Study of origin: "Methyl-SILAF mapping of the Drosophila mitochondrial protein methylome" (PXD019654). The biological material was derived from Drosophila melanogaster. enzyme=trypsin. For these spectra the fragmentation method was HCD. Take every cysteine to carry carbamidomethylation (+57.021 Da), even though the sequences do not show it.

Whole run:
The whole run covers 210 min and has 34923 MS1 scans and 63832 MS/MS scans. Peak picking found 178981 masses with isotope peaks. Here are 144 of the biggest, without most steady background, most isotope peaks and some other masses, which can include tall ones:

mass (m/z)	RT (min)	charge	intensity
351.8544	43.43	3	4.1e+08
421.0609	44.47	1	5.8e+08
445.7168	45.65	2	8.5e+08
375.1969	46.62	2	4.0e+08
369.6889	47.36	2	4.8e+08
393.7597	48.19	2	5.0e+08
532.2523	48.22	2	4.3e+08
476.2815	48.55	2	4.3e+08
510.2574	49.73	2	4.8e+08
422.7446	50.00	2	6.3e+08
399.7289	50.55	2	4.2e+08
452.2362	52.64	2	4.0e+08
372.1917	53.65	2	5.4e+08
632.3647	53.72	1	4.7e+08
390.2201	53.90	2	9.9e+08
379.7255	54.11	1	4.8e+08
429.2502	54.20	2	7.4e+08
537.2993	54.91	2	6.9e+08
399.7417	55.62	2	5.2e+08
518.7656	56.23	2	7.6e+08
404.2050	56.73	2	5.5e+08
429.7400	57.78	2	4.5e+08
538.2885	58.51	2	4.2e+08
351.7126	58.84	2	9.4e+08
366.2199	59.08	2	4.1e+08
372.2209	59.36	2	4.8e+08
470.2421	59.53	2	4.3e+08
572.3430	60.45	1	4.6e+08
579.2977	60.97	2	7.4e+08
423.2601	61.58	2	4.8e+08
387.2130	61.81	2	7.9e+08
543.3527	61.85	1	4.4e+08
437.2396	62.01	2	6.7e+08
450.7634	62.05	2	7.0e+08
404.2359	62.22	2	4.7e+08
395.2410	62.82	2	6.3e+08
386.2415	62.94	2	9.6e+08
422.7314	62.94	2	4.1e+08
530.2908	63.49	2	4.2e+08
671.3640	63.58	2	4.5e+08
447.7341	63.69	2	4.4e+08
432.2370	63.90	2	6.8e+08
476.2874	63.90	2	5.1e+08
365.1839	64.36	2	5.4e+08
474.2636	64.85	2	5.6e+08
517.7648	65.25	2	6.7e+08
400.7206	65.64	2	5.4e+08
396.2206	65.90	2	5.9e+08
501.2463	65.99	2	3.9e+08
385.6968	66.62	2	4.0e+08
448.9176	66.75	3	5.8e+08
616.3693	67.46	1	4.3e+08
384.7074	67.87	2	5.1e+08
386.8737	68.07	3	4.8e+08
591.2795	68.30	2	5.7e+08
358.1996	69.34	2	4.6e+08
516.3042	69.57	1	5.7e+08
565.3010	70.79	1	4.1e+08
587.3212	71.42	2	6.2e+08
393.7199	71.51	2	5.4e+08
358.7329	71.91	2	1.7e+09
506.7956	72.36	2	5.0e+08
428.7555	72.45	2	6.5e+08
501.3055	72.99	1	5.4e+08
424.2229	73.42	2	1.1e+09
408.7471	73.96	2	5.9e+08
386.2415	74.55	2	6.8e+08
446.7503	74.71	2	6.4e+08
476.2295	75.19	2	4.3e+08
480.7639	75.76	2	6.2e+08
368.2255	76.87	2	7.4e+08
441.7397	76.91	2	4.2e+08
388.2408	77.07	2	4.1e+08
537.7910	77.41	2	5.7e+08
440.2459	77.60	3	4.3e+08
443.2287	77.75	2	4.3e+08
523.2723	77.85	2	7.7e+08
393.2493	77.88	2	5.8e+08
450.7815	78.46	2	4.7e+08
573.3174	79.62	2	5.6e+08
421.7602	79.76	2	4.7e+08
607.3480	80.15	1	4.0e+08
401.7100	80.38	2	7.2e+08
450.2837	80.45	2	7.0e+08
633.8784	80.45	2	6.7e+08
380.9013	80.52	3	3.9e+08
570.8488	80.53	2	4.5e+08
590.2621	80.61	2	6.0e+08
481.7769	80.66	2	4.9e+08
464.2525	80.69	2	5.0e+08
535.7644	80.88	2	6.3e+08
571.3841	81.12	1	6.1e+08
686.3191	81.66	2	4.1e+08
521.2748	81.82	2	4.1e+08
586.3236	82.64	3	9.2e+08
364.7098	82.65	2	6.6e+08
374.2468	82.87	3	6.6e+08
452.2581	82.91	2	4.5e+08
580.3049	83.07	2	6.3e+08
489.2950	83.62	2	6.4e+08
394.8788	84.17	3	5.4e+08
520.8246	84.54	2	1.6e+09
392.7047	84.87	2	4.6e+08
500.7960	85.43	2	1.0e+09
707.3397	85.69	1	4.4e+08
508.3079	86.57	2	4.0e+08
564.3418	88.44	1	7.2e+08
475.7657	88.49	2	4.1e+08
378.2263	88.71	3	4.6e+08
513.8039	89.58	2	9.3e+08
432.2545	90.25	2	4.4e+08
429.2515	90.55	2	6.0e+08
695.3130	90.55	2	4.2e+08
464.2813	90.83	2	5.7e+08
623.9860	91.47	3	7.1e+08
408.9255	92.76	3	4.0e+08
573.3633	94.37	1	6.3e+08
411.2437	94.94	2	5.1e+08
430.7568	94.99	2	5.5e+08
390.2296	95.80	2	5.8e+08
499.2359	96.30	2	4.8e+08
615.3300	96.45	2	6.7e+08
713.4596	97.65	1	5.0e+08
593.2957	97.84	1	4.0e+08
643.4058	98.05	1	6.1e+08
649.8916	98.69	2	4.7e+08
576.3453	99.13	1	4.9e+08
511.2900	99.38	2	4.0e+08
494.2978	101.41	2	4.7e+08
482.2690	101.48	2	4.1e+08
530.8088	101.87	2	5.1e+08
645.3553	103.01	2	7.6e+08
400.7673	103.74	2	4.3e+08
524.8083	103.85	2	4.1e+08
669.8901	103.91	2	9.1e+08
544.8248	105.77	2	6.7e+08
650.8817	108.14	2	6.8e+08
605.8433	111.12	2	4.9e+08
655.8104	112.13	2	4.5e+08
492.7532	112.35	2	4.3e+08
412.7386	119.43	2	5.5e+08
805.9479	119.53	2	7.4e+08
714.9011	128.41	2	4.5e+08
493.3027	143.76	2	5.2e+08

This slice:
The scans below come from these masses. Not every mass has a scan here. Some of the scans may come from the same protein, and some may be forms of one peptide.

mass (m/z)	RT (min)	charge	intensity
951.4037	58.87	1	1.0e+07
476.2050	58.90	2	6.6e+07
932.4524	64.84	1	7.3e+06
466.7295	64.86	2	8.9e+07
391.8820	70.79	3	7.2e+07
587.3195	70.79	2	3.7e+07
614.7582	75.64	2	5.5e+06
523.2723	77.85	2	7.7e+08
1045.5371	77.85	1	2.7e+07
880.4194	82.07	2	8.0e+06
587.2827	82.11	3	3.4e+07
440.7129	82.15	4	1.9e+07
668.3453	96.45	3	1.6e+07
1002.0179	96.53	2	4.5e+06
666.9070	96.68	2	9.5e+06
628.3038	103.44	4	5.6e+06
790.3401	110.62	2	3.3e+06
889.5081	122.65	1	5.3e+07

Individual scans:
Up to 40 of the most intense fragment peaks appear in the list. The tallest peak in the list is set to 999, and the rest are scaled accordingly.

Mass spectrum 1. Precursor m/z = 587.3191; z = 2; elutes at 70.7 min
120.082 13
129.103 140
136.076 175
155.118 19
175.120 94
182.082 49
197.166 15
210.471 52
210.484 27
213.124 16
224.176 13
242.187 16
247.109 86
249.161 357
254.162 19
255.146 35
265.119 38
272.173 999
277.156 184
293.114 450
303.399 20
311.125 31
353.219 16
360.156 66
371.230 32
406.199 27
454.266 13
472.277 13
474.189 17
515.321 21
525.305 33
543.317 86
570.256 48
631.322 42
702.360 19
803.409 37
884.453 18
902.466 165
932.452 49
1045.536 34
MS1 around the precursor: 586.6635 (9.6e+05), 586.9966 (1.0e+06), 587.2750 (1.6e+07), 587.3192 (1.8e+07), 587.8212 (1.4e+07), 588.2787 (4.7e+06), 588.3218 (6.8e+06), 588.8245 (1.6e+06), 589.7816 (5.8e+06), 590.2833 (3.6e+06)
Peptide: KLETAPFDPR, 0.99
Protein: Cytochrome c oxidase subunit 6B1 (CG14235-RA, C1C592)
What each peak is: 175.120 -> y1; 272.173 -> y2; 631.322 -> y5; 702.360 -> y6; 803.409 -> y7; 932.452 -> y8; 1045.536 -> y9; 242.187 -> b2; 371.230 -> b3; 472.277 -> b4; 543.317 -> b5; 902.466 -> b8; 254.162 -> y2-H2O; 255.146 -> y2-NH3; 224.176 -> b2-H2O; 353.219 -> b3-H2O; 454.266 -> b4-H2O; 525.305 -> b5-H2O; 884.453 -> b8-H2O; 515.321 -> a5; 360.156 -> internal PFD; 120.082 -> F immonium

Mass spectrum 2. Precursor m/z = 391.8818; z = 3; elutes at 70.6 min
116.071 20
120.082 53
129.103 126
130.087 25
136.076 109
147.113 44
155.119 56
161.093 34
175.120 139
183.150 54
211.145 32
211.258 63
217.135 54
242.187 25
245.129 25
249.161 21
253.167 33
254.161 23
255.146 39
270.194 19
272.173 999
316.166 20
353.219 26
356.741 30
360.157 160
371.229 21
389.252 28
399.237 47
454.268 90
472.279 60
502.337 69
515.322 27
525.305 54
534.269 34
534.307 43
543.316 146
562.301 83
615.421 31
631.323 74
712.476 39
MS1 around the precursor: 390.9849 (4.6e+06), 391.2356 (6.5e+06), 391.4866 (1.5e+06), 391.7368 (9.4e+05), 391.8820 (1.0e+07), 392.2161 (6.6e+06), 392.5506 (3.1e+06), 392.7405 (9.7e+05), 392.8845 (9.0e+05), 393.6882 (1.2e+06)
Same neutral mass as scan 1, in a different charge state and at about the same time. Recurring here: that scan's b2, b3, b4, b5, y1, y2 and y5.
Peptide: KLETAPFDPR, 0.99
Protein: Cytochrome c oxidase subunit 6B1 (CG14235-RA, C1C592)
What each peak is: 175.120 -> y1; 272.173 -> y2; 534.269 -> y4; 631.323 -> y5; 316.166 -> y5²⁺; 242.187 -> b2; 371.229 -> b3; 472.279 -> b4; 543.316 -> b5; 254.161 -> y2-H2O; 255.146 -> y2-NH3; 353.219 -> b3-H2O; 454.268 -> b4-H2O; 525.305 -> b5-H2O; 515.322 -> a5; 217.135 -> internal PF-CO; 245.129 -> internal PF; 360.157 -> internal PFD; 120.082 -> F immonium

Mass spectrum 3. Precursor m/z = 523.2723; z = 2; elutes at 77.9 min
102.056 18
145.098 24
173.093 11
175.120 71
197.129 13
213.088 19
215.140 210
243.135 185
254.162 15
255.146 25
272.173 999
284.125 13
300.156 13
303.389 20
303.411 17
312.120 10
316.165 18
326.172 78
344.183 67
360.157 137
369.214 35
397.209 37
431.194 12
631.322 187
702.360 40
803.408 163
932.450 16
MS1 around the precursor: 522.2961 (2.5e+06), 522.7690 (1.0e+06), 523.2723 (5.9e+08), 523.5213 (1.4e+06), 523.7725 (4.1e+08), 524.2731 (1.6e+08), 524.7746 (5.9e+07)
Against scan 2, this peptide measures about 128.09 Da lighter. Recurring here: that scan's y1, y2, y5 and y5²⁺. Shifted by that mass: scan 2's b3 to 243.135 (b2 here), b4 to 344.183 (b3 here).
Peptide: LETAPFDPR, 0.99
Protein: Cytochrome c oxidase subunit 6B1 (CG14235-RA, C1C592)
What each peak is: 175.120 -> y1; 272.173 -> y2; 631.322 -> y5; 316.165 -> y5²⁺; 702.360 -> y6; 803.408 -> y7; 932.450 -> y8; 243.135 -> b2; 344.183 -> b3; 254.162 -> y2-H2O; 255.146 -> y2-NH3; 326.172 -> b3-H2O; 397.209 -> b4-H2O; 215.140 -> a2; 145.098 -> internal TA-CO; 173.093 -> internal TA; 213.088 -> internal DP; 360.157 -> internal PFD; 431.194 -> internal APFD; 102.056 -> E immonium

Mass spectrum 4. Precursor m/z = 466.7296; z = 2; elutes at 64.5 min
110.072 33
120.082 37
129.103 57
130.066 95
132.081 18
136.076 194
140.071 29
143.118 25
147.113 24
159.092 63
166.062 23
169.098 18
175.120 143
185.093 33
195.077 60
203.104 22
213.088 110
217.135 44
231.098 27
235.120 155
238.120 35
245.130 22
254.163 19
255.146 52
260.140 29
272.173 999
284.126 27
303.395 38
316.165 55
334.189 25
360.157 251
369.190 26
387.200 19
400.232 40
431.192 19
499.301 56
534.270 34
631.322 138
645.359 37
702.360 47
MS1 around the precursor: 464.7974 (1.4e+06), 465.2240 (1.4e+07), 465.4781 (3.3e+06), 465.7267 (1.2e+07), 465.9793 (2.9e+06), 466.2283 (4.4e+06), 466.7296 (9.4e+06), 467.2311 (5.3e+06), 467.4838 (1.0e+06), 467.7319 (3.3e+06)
Against scan 3, the neutral mass is about 113.09 Da lighter. The peaks in common include scan 3's y1, y2, y5, y5²⁺ and y6. Moved by the same mass: scan 3's b3 to 231.098 (b2 here).
Peptide: ETAPFDPR, 0.99
Protein: Cytochrome c oxidase subunit 6B1 (CG14235-RA, C1C592)
What each peak is: 175.120 -> y1; 272.173 -> y2; 387.200 -> y3; 534.270 -> y4; 631.322 -> y5; 316.165 -> y5²⁺; 702.360 -> y6; 231.098 -> b2; 254.163 -> y2-H2O; 255.146 -> y2-NH3; 369.190 -> y3-H2O; 213.088 -> b2-H2O; 284.126 -> b3-H2O; 203.104 -> a2; 169.098 -> internal AP; 217.135 -> internal PF-CO; 245.130 -> internal PF; 360.157 -> internal PFD; 431.192 -> internal APFD; 120.082 -> F immonium

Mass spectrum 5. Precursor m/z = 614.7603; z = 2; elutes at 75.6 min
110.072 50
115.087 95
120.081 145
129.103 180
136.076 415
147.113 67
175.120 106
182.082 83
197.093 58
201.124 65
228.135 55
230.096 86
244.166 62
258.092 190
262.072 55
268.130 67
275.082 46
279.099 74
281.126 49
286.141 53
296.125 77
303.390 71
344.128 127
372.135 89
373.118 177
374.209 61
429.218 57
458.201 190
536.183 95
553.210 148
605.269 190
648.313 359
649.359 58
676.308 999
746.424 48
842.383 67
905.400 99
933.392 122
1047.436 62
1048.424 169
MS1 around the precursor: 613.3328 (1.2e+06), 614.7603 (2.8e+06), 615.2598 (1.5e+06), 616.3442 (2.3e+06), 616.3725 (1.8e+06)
Peptide: RGEDFAPCNY, 0.99
Protein: Cytochrome c oxidase subunit 6B1 (CG14235-RA, C1C592)
What each peak is: 182.082 -> y1; 296.125 -> y2; 553.210 -> y4; 458.201 -> b4; 605.269 -> b5; 676.308 -> b6; 933.392 -> b8; 1047.436 -> b9; 279.099 -> y2-NH3; 536.183 -> y4-NH3; 648.313 -> a6; 905.400 -> a8; 230.096 -> internal PC-CO; 258.092 -> internal PC; 275.082 -> internal CN; 372.135 -> internal PCN; 120.081 -> F immonium; 136.076 -> Y immonium

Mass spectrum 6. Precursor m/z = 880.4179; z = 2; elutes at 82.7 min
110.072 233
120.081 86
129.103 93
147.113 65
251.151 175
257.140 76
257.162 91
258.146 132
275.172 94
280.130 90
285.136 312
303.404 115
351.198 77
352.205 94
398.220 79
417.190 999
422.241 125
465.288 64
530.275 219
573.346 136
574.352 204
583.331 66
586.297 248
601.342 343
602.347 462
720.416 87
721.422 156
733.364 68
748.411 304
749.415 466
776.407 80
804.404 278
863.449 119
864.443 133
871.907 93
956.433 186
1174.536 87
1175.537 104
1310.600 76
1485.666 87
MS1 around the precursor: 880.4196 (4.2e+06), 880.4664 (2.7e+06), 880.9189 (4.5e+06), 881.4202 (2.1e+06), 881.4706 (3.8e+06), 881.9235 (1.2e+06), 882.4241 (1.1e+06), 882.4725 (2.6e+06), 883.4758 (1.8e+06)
Peptide: KRGEDFAPCNYFQK, 0.99
Protein: Cytochrome c oxidase subunit 6B1 (CG14235-RA, C1C592)
What each peak is: 147.113 -> y1; 275.172 -> y2; 422.241 -> y3; 956.433 -> y7; 1174.536 -> y9; 586.297 -> b5; 733.364 -> b6; 804.404 -> b7; 1175.537 -> b10; 1485.666 -> b12; 129.103 -> y1-H2O; 257.162 -> y2-H2O; 258.146 -> y2-NH3; 776.407 -> a7; 871.907 -> prec-NH3²⁺; 120.081 -> F immonium

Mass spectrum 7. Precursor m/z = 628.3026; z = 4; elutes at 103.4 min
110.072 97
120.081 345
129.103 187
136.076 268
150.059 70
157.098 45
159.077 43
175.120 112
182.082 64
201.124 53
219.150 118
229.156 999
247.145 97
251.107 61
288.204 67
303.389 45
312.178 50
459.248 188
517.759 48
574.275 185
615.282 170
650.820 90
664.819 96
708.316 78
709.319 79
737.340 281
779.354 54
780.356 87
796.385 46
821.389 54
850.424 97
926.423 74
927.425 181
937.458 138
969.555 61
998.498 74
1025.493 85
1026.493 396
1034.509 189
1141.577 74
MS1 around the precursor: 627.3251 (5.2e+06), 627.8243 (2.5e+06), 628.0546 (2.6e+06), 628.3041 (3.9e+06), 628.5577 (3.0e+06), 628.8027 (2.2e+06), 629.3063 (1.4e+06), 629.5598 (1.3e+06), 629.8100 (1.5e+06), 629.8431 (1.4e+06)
Peptide: FPNQNVTRYCYQSYIDFHR with an M+2 precursor, 0.75; else FPNQNVTRYCYQ[+0.9840]SYIDFHR with an M+1 precursor, 0.05
Protein: Cytochrome c oxidase subunit 6B1 (CG14235-RA, C1C592), if the peptide is right
What each peak is under the best match: 175.120 -> y1; 312.178 -> y2; 459.248 -> y3; 574.275 -> y4; 850.424 -> y6; 937.458 -> y7; 110.072 -> H immonium; 120.081 -> F immonium; 136.076 -> Y immonium

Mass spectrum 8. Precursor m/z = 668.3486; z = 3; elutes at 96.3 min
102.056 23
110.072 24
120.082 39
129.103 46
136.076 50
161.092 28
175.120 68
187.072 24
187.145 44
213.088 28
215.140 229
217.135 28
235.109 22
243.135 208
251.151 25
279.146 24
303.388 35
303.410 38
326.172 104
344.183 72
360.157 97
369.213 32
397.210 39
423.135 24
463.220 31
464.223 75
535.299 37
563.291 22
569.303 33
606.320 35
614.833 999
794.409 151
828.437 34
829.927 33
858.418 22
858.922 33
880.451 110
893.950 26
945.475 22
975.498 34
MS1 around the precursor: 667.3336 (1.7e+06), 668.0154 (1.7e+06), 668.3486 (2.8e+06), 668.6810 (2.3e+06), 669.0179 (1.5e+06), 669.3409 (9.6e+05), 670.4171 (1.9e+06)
Peptide: LETAPFDPRFPNQNVTR with an M+1 precursor, 0.90
Protein: Cytochrome c oxidase subunit 6B1 (CG14235-RA, C1C592)
What each peak is: 175.120 -> y1; 828.437 -> y7; 975.498 -> y8; 614.833 -> y10²⁺; 794.409 -> y13²⁺; 829.927 -> y14²⁺; 880.451 -> y15²⁺; 243.135 -> b2; 344.183 -> b3; 606.320 -> y10-NH3²⁺; 326.172 -> b3-H2O; 397.210 -> b4-H2O; 215.140 -> a2; 213.088 -> internal DP; 360.157 -> internal PFD; 102.056 -> E immonium; 120.082 -> F immonium

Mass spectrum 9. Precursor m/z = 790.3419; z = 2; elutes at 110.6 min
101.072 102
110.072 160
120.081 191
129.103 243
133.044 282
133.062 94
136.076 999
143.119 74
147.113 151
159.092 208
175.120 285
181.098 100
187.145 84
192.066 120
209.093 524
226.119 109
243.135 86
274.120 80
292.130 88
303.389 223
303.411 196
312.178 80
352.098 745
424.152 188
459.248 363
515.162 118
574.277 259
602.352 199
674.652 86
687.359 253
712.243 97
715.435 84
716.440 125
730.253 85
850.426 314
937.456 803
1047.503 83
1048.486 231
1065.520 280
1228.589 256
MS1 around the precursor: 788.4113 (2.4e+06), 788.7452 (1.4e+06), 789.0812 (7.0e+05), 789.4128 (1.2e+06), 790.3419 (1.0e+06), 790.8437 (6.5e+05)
Peptide: [+27.9949]-YCYQSYIDFHR, 0.90
Protein: Cytochrome c oxidase subunit 6B1 (CG14235-RA, C1C592)
What each peak is: 175.120 -> y1; 312.178 -> y2; 459.248 -> y3; 574.277 -> y4; 687.359 -> y5; 850.426 -> y6; 937.456 -> y7; 1065.520 -> y8; 1228.589 -> y9; 192.066 -> b1; 352.098 -> b2; 515.162 -> b3; 730.253 -> b5; 1047.503 -> y8-H2O; 1048.486 -> y8-NH3; 712.243 -> b5-H2O; 292.130 -> internal YQ; 101.072 -> Q immonium; 110.072 -> H immonium; 120.081 -> F immonium; 133.044 -> C(cam) immonium; 136.076 -> Y immonium

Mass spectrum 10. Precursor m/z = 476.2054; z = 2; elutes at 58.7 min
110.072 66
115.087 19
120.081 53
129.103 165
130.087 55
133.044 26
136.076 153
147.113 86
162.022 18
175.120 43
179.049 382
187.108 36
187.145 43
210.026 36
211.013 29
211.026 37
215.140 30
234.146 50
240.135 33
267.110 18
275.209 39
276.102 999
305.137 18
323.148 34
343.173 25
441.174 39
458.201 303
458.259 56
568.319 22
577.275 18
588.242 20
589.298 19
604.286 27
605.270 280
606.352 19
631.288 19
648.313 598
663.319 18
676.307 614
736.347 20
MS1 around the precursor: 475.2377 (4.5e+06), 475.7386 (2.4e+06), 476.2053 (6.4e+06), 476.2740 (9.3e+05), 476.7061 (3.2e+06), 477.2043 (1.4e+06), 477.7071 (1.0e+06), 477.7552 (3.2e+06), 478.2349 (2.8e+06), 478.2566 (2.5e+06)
Relative to scan 5, this peptide measures about 277.11 Da lighter. Shared peaks include that scan's b4, b5 and b6. Moved by the same mass: that scan's y4 to 276.102 (y2 here).
Peptide: RGEDFAPC, 0.99
Protein: Cytochrome c oxidase subunit 6B1 (CG14235-RA, C1C592)
What each peak is: 179.049 -> y1; 276.102 -> y2; 343.173 -> b3; 458.201 -> b4; 605.270 -> b5; 676.307 -> b6; 441.174 -> b4-NH3; 588.242 -> b5-NH3; 577.275 -> a5; 648.313 -> a6; 120.081 -> F immonium; 133.044 -> C(cam) immonium

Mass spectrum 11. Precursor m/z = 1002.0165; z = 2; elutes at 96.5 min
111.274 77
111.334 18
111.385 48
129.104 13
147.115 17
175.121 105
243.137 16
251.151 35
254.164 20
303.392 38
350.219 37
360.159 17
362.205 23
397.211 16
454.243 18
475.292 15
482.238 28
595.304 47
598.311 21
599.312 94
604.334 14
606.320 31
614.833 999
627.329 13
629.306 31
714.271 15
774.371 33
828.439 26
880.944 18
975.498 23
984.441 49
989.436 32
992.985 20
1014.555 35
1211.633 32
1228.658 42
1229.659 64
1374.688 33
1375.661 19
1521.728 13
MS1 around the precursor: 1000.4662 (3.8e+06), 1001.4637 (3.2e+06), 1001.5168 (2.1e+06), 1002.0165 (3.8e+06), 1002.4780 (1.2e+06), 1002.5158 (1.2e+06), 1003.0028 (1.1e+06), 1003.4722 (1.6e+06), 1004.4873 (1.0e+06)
Peptide: LETAPFDPRFPNQNVTR with an M+1 precursor, 0.90
Protein: Cytochrome c oxidase subunit 6B1 (CG14235-RA, C1C592)
What each peak is: 175.121 -> y1; 828.439 -> y7; 975.498 -> y8; 1228.658 -> y10; 614.833 -> y10²⁺; 243.137 -> b2; 774.371 -> b7; 1211.633 -> y10-NH3; 606.320 -> y10-NH3²⁺; 397.211 -> b4-H2O; 627.329 -> b11-H2O²⁺; 254.164 -> internal PR; 360.159 -> internal PFD; 1229.659 -> y10 M+1

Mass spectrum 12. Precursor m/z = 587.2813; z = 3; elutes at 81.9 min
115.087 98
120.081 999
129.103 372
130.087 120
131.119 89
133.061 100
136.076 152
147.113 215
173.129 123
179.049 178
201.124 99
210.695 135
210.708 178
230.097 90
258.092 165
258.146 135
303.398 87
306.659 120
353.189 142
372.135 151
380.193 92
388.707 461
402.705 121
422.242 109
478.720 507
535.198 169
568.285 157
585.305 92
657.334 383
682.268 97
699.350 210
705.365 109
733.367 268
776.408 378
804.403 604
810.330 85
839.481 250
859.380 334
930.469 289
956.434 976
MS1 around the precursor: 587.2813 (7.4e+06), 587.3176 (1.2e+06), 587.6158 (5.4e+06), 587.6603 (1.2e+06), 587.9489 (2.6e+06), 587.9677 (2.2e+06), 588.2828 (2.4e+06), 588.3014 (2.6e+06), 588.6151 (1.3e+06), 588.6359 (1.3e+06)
Same neutral mass as scan 6, in a different charge state. Recurring here: that scan's b6, b7, y1, y3 and y7.
Peptide: KRGEDFAPCNYFQK, 0.99
Protein: Cytochrome c oxidase subunit 6B1 (CG14235-RA, C1C592)
What each peak is: 147.113 -> y1; 422.242 -> y3; 585.305 -> y4; 699.350 -> y5; 859.380 -> y6; 956.434 -> y7; 478.720 -> y7²⁺; 733.367 -> b6; 804.403 -> b7; 402.705 -> b7²⁺; 129.103 -> y1-H2O; 130.087 -> y1-NH3; 258.146 -> y2-NH3; 568.285 -> b5-H2O; 776.408 -> a7; 230.097 -> internal PC-CO; 258.092 -> internal PC; 372.135 -> internal PCN; 535.198 -> internal PCNY; 682.268 -> internal PCNYF; 810.330 -> internal PCNYFQ; 120.081 -> F immonium; 136.076 -> Y immonium

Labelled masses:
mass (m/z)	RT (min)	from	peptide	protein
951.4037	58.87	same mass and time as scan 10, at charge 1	RGEDFAPC	Cytochrome c oxidase subunit 6B1 (C1C592)
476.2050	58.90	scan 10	RGEDFAPC	Cytochrome c oxidase subunit 6B1 (C1C592)
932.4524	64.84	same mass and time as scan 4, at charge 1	ETAPFDPR	Cytochrome c oxidase subunit 6B1 (C1C592)
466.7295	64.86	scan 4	ETAPFDPR	Cytochrome c oxidase subunit 6B1 (C1C592)
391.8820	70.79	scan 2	KLETAPFDPR	Cytochrome c oxidase subunit 6B1 (C1C592)
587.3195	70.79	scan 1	KLETAPFDPR	Cytochrome c oxidase subunit 6B1 (C1C592)
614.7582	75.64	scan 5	RGEDFAPCNY	Cytochrome c oxidase subunit 6B1 (C1C592)
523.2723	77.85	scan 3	LETAPFDPR	Cytochrome c oxidase subunit 6B1 (C1C592)
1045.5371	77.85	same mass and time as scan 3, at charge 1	LETAPFDPR	Cytochrome c oxidase subunit 6B1 (C1C592)
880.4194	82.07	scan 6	KRGEDFAPCNYFQK	Cytochrome c oxidase subunit 6B1 (C1C592)
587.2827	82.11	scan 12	KRGEDFAPCNYFQK	Cytochrome c oxidase subunit 6B1 (C1C592)
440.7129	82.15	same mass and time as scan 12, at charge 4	KRGEDFAPCNYFQK	Cytochrome c oxidase subunit 6B1 (C1C592)
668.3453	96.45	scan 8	LETAPFDPRFPNQNVTR with an M+1 precursor	Cytochrome c oxidase subunit 6B1 (C1C592)
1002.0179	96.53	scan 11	LETAPFDPRFPNQNVTR with an M+1 precursor	Cytochrome c oxidase subunit 6B1 (C1C592)
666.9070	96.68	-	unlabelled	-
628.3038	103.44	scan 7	FPNQNVTRYCYQSYIDFHR with an M+2 precursor (uncertain)	Cytochrome c oxidase subunit 6B1 (C1C592), if the peptide is right
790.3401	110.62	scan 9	[+27.9949]-YCYQSYIDFHR	Cytochrome c oxidase subunit 6B1 (C1C592)
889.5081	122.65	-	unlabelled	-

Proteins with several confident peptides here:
- Scans 1, 2, 3, 4, 5, 6, 8, 9, 10, 11 and 12: 8 peptides of Cytochrome c oxidase subunit 6B1 (CG14235-RA, C1C592). These scans cover residues 51-79 and 83-96 of its 123 residues. Scan 7 may belong here too.